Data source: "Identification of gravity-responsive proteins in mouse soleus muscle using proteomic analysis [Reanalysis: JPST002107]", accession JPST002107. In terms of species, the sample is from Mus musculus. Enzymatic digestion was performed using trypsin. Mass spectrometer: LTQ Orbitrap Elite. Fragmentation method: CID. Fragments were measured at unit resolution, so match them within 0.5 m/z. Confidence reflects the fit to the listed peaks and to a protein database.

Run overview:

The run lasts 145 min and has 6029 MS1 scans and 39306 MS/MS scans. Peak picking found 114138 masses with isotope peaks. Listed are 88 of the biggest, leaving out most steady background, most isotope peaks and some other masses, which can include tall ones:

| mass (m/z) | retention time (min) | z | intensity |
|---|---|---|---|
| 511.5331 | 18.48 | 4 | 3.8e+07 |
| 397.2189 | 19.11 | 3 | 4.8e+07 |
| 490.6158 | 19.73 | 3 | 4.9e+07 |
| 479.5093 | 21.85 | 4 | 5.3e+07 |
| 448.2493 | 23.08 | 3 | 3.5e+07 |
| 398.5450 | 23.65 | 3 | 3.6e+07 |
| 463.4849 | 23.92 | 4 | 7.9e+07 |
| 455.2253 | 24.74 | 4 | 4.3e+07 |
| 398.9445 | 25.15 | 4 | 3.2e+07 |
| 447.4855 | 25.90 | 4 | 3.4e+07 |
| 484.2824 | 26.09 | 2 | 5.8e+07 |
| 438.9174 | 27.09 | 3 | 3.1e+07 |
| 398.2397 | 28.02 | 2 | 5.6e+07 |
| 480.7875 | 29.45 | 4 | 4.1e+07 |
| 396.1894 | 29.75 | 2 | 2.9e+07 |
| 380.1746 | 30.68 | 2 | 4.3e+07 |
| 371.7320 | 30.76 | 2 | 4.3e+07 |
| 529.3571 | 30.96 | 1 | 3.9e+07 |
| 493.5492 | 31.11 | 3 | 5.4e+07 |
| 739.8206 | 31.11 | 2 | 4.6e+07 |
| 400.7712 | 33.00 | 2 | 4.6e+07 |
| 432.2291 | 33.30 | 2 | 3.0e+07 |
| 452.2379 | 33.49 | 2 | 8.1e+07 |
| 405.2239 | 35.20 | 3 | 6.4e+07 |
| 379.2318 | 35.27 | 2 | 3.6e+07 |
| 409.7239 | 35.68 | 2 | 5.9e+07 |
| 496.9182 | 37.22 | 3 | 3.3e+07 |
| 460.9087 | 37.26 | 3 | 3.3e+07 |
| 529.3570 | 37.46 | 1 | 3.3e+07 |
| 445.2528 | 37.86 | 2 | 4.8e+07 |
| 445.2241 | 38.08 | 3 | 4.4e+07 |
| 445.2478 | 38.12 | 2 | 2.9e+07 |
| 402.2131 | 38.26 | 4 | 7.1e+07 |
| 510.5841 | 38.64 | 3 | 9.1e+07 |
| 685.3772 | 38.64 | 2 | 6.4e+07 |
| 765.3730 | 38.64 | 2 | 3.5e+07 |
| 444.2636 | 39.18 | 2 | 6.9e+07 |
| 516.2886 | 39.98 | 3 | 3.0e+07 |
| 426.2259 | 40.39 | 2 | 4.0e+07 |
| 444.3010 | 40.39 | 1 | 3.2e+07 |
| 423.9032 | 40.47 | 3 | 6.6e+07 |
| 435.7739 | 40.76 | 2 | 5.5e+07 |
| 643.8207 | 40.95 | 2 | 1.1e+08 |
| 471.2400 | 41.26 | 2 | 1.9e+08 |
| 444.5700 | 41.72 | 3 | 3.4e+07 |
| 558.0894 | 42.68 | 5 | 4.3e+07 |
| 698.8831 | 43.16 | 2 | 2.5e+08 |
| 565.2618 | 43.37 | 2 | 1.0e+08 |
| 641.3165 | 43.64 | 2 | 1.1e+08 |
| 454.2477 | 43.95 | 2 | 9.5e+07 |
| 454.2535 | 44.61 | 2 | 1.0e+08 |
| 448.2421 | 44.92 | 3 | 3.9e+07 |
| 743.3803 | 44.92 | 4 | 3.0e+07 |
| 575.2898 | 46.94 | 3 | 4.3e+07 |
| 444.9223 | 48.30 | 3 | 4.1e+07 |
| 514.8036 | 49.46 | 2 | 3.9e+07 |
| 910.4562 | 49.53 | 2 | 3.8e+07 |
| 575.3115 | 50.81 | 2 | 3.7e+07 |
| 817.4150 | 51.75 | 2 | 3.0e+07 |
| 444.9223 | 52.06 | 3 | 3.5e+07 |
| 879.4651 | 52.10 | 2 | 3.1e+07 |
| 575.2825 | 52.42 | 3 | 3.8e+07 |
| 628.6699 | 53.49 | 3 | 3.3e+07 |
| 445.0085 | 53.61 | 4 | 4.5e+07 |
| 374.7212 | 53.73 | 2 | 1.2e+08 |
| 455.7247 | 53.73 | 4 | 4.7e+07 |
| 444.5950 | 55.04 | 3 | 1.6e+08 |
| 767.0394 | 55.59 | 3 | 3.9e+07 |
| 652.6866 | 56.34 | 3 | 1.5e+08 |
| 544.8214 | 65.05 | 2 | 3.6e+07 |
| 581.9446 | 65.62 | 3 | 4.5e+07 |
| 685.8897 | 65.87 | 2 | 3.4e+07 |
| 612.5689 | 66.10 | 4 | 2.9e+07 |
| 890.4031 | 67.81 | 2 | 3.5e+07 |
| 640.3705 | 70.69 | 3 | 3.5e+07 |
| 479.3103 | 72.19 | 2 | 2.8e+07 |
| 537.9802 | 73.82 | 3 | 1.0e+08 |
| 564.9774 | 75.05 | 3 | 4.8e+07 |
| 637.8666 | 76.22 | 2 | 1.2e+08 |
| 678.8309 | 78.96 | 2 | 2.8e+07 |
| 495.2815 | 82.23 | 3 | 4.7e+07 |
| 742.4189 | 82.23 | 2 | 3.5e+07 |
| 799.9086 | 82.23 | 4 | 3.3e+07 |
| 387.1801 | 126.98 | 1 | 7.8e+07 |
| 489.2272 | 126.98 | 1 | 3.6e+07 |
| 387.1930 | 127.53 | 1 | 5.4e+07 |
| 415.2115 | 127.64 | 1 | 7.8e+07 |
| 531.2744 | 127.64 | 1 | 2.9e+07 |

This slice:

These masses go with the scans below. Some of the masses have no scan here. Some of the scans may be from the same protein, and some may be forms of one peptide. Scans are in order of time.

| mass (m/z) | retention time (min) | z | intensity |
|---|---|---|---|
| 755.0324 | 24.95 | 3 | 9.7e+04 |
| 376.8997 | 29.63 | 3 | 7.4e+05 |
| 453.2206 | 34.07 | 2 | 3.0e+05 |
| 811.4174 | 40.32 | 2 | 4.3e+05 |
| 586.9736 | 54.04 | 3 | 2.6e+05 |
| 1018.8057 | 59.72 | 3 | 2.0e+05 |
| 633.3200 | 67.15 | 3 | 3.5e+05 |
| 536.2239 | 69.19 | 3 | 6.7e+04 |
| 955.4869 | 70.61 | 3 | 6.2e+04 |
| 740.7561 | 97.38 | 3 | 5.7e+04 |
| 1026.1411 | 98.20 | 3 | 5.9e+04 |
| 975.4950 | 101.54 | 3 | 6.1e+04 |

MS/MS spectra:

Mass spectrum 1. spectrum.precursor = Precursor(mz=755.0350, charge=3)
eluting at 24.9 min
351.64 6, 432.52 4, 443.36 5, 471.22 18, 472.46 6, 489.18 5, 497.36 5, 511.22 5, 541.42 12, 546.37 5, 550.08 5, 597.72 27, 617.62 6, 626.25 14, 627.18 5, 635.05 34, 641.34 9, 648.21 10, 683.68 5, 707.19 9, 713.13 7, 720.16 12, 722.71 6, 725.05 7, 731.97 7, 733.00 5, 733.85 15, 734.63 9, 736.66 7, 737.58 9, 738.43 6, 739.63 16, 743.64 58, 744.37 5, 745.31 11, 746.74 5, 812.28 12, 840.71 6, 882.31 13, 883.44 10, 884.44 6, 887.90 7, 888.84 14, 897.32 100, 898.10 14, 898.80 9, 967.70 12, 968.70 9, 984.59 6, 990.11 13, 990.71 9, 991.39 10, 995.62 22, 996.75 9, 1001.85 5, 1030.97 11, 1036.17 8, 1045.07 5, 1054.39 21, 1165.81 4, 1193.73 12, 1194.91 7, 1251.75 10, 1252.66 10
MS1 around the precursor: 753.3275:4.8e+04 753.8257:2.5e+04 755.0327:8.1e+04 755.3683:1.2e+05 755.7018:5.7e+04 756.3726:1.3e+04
Assignment: GARGEP[Oxidation]GPSGLP[Oxidation]GPP[Oxidation]GERGGP[Oxidation]GSR (prob. 0.70); else something unlisted (prob. 0.30)
Protein: Collagen alpha-1(I) chain (Col1a1, P11087), if the peptide is right
Peak labels: {"b5": 471.22, "y5": 489.18, "y6": 546.37, "y13++": 635.05, "b7": 641.34, "y15++": 720.16, "y17++": 812.28, "y18++": 840.71, "b10": 882.31, "y19++": 897.32, "y10-NH3": 984.59, "y21++": 990.11, "b11": 995.62, "b11 isotope": 996.75, "b23-H2O++": 1036.17, "b23++": 1045.07}

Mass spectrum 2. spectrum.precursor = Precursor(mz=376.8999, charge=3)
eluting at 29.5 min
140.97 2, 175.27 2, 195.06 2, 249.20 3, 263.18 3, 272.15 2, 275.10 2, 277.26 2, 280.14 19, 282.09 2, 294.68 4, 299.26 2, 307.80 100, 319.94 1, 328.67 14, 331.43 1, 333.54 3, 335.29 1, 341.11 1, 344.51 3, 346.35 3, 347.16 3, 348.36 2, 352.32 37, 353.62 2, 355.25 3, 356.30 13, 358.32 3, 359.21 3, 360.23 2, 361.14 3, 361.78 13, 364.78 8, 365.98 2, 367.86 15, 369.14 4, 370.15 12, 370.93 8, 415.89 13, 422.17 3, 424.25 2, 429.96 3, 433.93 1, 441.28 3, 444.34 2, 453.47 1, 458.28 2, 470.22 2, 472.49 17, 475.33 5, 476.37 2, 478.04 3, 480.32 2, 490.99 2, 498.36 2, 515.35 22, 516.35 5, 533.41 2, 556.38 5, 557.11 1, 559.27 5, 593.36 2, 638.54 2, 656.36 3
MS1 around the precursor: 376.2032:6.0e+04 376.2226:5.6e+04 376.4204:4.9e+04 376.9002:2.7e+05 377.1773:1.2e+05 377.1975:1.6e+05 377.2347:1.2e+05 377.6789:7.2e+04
Assignment: K[Carbamidomethyl]LTDIGIRR (prob. 0.50); else [Carbamidomethyl]-KLTDIGIRR (prob. 0.40)
Positional isomers that this scan does not fully resolve.
Protein: a variant or close relative of Long-chain specific acyl-CoA dehydrogenase, mitochondrial (Acadl, P51174)
Peak labels, assuming the first: {"y1": 175.27, "y5++": 307.80, "y6-H2O++": 356.30, "y7++": 415.89, "y3": 444.34, "y8++": 472.49, "b4": 515.35, "b4 isotope": 516.35}

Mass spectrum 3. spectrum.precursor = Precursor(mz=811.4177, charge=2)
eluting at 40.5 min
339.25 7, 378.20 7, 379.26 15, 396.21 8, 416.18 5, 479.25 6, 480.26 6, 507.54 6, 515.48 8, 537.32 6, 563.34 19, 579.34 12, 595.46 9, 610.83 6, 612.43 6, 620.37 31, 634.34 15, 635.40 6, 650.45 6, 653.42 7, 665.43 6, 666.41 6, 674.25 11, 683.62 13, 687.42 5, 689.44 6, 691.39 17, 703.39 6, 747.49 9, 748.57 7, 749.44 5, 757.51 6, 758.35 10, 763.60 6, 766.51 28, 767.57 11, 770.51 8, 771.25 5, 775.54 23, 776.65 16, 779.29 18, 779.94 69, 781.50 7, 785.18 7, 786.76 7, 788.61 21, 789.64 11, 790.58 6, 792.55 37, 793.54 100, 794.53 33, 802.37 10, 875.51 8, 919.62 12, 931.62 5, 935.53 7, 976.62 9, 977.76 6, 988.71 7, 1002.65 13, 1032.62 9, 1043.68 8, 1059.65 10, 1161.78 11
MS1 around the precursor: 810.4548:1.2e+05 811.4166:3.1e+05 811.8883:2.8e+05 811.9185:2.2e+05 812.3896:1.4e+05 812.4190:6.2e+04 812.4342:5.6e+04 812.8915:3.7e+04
Assignment: no reliable match

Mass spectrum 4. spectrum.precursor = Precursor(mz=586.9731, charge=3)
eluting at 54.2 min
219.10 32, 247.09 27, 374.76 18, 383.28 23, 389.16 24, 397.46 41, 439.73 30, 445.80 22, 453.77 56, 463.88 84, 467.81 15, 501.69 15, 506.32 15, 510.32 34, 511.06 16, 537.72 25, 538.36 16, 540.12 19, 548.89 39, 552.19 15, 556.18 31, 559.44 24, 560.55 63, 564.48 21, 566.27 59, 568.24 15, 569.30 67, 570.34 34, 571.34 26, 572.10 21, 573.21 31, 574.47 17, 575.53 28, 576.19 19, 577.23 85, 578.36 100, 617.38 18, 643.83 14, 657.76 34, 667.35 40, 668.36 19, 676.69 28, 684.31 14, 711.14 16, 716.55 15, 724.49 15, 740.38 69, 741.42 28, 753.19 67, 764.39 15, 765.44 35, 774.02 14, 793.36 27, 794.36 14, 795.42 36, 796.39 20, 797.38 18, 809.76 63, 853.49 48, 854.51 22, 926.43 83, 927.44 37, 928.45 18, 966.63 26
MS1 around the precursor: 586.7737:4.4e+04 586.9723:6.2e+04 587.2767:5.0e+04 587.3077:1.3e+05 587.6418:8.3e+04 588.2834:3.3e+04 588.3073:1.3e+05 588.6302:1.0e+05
Assignment: DNGK[Carbamidomethyl]HALIIYDDLSK (prob. 0.30); else DNGKH[Carbamidomethyl]ALIIYDDLSK (prob. 0.25); else [Carbamidomethyl]-DNGKHALIIYDDLSK (prob. 0.10); else something unlisted (prob. 0.35)
Positional isomers that this scan does not fully resolve.
Protein: ATP synthase F(1) complex subunit alpha, mitochondrial (Atp5f1a, Q03265), if the peptide is right
Peak labels, assuming the first: {"b7++": 397.46, "b8++": 453.77, "b9++": 510.32, "y14+++": 548.89, "y10++": 576.19, "y5": 577.23, "y6": 740.38, "y6 isotope": 741.42, "y13++": 765.44, "b7": 793.36, "b7 isotope": 794.36, "y7": 853.49, "y7 isotope": 854.51, "y8": 966.63}

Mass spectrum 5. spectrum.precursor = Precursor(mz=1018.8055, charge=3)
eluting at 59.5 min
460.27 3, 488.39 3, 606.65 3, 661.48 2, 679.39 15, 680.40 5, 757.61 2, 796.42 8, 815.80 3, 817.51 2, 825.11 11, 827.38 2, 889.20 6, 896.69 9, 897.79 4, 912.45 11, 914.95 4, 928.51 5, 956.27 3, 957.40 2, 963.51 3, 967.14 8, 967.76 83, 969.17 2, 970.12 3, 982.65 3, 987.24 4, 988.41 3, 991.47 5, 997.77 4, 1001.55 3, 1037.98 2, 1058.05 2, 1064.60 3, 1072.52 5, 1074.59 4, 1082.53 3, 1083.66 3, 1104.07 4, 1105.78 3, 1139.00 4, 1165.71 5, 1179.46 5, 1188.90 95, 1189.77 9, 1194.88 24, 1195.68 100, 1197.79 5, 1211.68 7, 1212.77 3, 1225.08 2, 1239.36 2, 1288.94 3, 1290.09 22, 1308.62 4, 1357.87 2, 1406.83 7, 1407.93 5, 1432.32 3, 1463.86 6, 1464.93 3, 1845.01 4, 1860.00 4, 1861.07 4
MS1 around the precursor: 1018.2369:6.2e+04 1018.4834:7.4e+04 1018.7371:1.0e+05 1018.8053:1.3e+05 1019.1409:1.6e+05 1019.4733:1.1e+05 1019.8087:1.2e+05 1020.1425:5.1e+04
Assignment: GLP[Oxidation]GPP[Oxidation]GAP[Oxidation]GPQGFQGPPGEP[Oxidation]GEPGGSGPMGPR (prob. 0.20); else GLP[Oxidation]GPP[Oxidation]GAPGP[Oxidation]QGFQGPP[Oxidation]GEPGEPGGSGPMGPR (prob. 0.15); else something unlisted (prob. 0.65)
Positional isomers that this scan does not fully resolve.
Protein: Collagen alpha-1(I) chain (Col1a1, P11087), if the peptide is right
Peak labels, assuming the first: {"y4": 460.27, "b8-H2O": 661.48, "b8": 679.39, "b8 isotope": 680.40, "y17++": 796.42, "y18++": 825.11, "y19++": 889.20, "y10": 912.45, "b11-H2O": 928.51, "b21-H2O++": 970.12, "b12": 1074.59, "y25++": 1188.90, "y13": 1211.68, "y13 isotope": 1212.77, "y29++": 1357.87, "b15": 1406.83, "b15 isotope": 1407.93, "b16": 1463.86, "b16 isotope": 1464.93}

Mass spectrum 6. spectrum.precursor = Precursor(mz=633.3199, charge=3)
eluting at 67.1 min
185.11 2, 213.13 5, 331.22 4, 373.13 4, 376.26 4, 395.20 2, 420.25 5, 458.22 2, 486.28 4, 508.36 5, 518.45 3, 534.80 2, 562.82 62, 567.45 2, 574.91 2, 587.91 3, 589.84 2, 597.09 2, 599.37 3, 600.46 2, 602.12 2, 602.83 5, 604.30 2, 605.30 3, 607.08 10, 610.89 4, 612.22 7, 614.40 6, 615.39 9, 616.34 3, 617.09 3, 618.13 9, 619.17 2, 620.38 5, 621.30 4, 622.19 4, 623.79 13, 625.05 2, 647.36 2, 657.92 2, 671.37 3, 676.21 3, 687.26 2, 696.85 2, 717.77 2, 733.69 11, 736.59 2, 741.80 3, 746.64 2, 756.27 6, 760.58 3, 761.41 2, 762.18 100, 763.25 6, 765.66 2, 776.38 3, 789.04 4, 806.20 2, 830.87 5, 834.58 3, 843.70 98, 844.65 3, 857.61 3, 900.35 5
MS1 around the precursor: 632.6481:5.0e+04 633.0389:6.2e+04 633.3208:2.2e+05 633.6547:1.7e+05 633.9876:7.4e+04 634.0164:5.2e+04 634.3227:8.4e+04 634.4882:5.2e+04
Assignment: VLYPNDNFFEGK[Carbamidomethyl]ELR (prob. 0.20); else VLYPNDNFFE[Carbamidomethyl]GKELR (prob. 0.05); else VLYPNDNFFEGKE[Carbamidomethyl]LR (prob. 0.05); else something unlisted (prob. 0.70)
Positional isomers that this scan does not fully resolve.
Protein: Glycogen phosphorylase, muscle form (Pygm, Q9WUB3) (or a close relative), if the peptide is right
Peak labels, assuming the first: {"b2": 213.13, "b3": 376.26, "y13+++": 562.82, "y12++": 762.18, "y13++": 843.70}

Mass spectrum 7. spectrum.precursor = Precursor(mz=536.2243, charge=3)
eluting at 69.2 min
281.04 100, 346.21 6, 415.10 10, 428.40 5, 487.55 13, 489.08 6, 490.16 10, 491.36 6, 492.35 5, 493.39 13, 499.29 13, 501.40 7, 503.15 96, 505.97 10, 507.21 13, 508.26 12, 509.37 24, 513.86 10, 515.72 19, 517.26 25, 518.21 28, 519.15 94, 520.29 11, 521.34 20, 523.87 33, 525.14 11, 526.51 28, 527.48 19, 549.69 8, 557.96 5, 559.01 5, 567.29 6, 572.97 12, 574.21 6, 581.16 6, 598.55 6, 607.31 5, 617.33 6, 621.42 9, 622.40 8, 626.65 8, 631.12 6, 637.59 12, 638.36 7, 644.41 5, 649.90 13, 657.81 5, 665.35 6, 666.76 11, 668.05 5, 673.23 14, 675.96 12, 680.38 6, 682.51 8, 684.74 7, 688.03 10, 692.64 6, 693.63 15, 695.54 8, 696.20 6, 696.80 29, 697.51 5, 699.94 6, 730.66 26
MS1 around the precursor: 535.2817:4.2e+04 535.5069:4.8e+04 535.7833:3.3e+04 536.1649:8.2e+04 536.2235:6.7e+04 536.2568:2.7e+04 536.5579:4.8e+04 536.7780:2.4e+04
Assignment: ITASC[Carbamidomethyl]TGSSM[Oxidation]AMMATA (prob. 0.50); else something unlisted (prob. 0.50)
Protein: TGF-beta activated kinase 1/MAP3K7 binding protein 1 (Tab1, A0A2R8VK36), if the peptide is right
Peak labels: {"y5": 523.87, "b13++ or b7-H2O": 673.23}

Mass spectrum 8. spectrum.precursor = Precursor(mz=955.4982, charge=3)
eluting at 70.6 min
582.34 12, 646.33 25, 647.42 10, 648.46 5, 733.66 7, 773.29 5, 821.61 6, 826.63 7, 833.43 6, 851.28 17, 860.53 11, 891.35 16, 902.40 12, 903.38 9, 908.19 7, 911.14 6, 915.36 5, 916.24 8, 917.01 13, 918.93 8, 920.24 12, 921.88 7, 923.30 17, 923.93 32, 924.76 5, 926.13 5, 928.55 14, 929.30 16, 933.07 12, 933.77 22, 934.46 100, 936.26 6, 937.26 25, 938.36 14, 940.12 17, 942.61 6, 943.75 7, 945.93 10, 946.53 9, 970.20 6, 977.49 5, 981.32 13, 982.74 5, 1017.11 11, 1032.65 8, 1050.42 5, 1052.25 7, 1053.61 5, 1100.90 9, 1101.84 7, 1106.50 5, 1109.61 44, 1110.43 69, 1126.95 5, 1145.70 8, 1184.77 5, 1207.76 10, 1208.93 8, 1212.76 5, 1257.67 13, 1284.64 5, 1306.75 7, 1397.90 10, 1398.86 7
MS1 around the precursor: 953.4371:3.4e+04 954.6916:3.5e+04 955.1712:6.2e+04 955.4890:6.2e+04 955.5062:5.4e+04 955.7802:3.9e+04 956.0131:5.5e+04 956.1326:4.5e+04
Assignment: VTDRNITLSLVAN[Deamidated]PSHLEAADPVVM[Oxidation]GK (prob. 0.55); else VTDRN[Deamidated]ITLSLVANPSHLEAADPVVM[Oxidation]GK (prob. 0.20); else something unlisted (prob. 0.25)
Positional isomers that this scan does not fully resolve.
Protein: 2-oxoglutarate dehydrogenase complex component E1 (Ogdh, Q60597), if the peptide is right
Peak labels, assuming the first: {"y6": 646.33, "y6 isotope": 647.42, "b16++": 860.53, "b17++": 917.01, "y18-H2O++": 923.93, "y18++": 933.07, "b18++": 981.32, "b19++": 1017.11, "y10": 1032.65, "b21++": 1110.43, "y11": 1145.70, "b11": 1212.76, "b24++": 1257.67}

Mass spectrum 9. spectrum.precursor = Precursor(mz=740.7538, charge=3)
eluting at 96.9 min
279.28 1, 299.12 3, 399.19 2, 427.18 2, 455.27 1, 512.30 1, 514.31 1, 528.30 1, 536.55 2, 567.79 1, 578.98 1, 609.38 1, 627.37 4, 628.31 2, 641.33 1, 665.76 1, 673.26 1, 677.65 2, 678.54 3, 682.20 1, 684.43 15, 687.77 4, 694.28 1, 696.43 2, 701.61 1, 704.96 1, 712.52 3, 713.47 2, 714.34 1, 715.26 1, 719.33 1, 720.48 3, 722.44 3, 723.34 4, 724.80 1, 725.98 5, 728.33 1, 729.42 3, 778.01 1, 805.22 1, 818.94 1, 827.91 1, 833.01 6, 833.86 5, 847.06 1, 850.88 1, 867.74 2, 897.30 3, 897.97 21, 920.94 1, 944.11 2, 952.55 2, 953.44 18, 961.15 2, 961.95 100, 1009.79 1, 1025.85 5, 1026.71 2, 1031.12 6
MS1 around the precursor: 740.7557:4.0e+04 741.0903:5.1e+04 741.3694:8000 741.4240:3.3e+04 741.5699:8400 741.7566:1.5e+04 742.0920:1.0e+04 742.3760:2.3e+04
Assignment: [Carbamidomethyl]-LKQEYFVVAATLQDIIRR (prob. 0.35); else something unlisted (prob. 0.65)
Protein: Glycogen phosphorylase, muscle form (Pygm, Q9WUB3) (or a close relative), if the peptide is right
Peak labels: {"b2": 299.12, "y17+++": 684.43, "y15++": 897.97, "y16-H2O++": 952.55, "y16-NH3++": 953.44, "y16++": 961.95, "y17++": 1025.85}

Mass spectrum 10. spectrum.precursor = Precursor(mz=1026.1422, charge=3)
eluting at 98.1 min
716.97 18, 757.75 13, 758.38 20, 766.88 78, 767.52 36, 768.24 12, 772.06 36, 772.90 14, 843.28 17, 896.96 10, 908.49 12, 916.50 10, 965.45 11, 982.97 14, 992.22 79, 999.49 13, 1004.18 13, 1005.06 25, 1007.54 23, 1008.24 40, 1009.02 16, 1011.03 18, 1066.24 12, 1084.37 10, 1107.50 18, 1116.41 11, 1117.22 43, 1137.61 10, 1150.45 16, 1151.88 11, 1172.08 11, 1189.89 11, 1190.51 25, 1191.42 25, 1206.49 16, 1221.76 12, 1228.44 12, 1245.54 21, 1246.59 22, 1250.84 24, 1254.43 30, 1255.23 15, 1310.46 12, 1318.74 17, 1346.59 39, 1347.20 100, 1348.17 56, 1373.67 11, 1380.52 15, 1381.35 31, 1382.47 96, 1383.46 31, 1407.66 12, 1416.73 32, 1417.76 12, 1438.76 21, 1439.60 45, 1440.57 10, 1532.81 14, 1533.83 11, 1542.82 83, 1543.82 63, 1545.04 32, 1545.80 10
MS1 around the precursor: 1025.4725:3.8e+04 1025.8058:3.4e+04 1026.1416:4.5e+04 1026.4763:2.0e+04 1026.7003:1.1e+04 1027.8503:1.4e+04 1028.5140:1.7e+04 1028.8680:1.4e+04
Assignment: TPLAGQQFTSRDDDPYCVACFGELFAPK (prob. 0.99)
Protein: Four and a half LIM domains protein 3 (Fhl3, Q9R059)
Peak labels: {"b14++": 766.88, "b8": 843.28, "b16++": 896.96, "y8": 908.49, "y20++": 1117.22, "y26++": 1439.60, "b14": 1532.81, "b14 isotope": 1533.83}

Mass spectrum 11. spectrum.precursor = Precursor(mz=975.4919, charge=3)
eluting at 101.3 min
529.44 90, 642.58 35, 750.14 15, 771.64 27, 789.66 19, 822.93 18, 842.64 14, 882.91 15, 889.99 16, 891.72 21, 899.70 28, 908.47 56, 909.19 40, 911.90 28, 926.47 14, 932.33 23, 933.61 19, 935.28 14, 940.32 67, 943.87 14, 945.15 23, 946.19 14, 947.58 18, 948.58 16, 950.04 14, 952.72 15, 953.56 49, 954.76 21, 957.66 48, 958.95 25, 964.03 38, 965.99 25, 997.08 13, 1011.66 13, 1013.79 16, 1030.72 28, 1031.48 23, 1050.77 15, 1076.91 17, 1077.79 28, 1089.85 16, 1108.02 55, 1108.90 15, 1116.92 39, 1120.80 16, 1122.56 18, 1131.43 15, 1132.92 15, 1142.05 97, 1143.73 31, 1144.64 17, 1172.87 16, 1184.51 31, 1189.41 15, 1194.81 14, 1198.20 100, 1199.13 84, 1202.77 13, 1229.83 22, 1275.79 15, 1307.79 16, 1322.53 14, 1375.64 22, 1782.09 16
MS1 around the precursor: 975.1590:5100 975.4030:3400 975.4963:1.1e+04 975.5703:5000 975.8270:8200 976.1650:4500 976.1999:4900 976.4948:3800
Assignment: LPANALLGEENKGFYYLMQ[Deamidated]ELPQER (prob. 0.50); else LPANALLGEEN[Deamidated]KGFYYLMQELPQER (prob. 0.15); else something unlisted (prob. 0.35)
Positional isomers that this scan does not fully resolve.
Protein: Long-chain specific acyl-CoA dehydrogenase, mitochondrial (Acadl, P51174), if the peptide is right
Peak labels, assuming the first: {"y4": 529.44, "y5": 642.58, "y6": 771.64, "b17++": 947.58, "y15++": 958.95, "b19++": 1077.79, "y18++": 1116.92, "b11": 1122.56, "b20++": 1142.05, "y20++": 1229.83, "y10 or b13": 1307.79, "y22++": 1322.53, "b24++": 1375.64}

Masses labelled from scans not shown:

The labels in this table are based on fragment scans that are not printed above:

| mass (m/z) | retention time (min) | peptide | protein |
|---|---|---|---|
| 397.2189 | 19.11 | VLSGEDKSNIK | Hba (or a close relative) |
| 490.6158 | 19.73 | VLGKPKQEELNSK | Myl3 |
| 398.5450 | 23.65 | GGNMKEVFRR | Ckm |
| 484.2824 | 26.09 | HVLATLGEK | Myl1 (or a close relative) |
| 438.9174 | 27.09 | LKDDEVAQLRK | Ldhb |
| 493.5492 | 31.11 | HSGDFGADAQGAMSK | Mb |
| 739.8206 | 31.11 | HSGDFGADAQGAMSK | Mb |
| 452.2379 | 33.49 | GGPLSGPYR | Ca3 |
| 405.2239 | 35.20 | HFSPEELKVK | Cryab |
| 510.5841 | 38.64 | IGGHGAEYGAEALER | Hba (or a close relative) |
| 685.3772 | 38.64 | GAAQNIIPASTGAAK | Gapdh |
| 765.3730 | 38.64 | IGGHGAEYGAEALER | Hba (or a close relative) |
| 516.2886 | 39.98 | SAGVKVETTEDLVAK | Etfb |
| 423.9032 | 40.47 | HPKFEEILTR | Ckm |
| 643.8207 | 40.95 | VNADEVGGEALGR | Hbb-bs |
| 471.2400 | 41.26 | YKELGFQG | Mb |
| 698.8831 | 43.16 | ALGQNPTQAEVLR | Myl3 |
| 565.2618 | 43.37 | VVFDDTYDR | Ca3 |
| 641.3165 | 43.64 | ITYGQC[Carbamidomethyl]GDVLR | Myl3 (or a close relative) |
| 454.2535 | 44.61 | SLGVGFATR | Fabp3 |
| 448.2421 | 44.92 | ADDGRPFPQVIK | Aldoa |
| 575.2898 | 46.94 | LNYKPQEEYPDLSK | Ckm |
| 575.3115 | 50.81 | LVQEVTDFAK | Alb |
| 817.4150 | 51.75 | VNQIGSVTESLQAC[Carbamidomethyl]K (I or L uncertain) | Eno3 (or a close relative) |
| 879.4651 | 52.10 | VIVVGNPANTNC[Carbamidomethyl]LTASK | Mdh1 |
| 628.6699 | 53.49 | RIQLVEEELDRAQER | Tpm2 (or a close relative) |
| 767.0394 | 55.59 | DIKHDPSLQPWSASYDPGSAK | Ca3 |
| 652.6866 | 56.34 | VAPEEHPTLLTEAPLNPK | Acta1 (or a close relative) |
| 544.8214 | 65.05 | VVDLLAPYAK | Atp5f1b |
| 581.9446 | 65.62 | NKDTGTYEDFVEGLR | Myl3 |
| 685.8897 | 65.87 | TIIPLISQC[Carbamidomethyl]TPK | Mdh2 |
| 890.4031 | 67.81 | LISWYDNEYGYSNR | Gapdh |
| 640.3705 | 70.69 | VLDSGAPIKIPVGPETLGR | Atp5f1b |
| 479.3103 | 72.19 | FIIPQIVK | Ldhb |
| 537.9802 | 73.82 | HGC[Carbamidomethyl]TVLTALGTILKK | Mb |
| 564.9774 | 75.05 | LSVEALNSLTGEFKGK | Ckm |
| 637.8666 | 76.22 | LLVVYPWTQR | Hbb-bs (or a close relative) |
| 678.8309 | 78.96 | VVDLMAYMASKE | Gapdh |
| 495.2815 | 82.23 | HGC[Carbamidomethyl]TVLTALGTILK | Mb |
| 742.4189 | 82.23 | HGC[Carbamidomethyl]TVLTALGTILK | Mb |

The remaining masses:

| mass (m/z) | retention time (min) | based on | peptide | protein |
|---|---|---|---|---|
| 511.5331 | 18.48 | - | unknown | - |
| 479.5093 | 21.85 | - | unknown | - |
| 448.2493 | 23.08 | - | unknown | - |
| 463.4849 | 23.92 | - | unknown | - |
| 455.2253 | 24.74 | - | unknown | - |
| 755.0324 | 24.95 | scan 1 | GARGEP[Oxidation]GPSGLP[Oxidation]GPP[Oxidation]GERGGP[Oxidation]GSR (uncertain) | Col1a1, if the peptide is right |
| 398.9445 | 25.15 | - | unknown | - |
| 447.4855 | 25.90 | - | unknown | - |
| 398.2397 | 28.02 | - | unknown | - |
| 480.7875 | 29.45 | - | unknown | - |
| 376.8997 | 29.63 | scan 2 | K[Carbamidomethyl]LTDIGIRR (site uncertain) | a variant or close relative of Acadl |
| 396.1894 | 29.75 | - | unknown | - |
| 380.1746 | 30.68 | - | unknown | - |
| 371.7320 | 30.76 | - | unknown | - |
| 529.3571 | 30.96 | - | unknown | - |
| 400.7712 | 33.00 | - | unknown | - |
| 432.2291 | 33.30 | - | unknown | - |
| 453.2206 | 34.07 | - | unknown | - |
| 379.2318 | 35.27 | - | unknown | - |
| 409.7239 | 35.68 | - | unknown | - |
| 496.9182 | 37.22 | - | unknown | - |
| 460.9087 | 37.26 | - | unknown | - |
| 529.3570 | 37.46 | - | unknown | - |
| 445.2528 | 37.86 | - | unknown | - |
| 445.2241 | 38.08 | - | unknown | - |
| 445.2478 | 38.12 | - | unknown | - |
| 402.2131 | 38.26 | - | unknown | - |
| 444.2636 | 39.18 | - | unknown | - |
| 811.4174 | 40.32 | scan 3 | unknown | - |
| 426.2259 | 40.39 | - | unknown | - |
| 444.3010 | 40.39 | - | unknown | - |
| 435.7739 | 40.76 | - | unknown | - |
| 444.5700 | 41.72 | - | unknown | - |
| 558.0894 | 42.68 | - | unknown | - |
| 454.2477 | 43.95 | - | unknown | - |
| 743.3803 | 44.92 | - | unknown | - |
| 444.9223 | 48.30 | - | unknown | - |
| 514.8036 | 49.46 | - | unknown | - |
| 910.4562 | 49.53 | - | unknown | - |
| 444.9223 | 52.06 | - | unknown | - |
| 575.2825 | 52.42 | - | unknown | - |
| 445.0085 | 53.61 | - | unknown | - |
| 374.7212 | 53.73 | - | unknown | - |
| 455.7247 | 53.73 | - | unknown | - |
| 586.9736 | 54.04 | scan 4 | DNGK[Carbamidomethyl]HALIIYDDLSK (only a guess) | Atp5f1a, if the peptide is right |
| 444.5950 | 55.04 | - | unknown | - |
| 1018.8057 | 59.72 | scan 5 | GLP[Oxidation]GPP[Oxidation]GAP[Oxidation]GPQGFQGPPGEP[Oxidation]GEPGGSGPMGPR (only a guess) | Col1a1, if the peptide is right |
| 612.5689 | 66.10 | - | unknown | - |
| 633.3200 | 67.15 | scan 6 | VLYPNDNFFEGK[Carbamidomethyl]ELR (only a guess) | Pygm (or a close relative), if the peptide is right |
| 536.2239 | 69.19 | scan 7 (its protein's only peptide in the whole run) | ITASC[Carbamidomethyl]TGSSM[Oxidation]AMMATA (only a guess) | Tab1, if the peptide is right (rests on one peptide) |
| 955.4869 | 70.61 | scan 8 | VTDRNITLSLVAN[Deamidated]PSHLEAADPVVM[Oxidation]GK (uncertain) | Ogdh, if the peptide is right |
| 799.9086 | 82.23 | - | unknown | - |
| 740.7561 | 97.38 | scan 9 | [Carbamidomethyl]-LKQEYFVVAATLQDIIRR (only a guess) | Pygm (or a close relative), if the peptide is right |
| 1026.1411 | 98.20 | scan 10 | TPLAGQQFTSRDDDPYCVACFGELFAPK | Fhl3 |
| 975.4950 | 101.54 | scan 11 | LPANALLGEENKGFYYLMQ[Deamidated]ELPQER (uncertain) | Acadl, if the peptide is right |
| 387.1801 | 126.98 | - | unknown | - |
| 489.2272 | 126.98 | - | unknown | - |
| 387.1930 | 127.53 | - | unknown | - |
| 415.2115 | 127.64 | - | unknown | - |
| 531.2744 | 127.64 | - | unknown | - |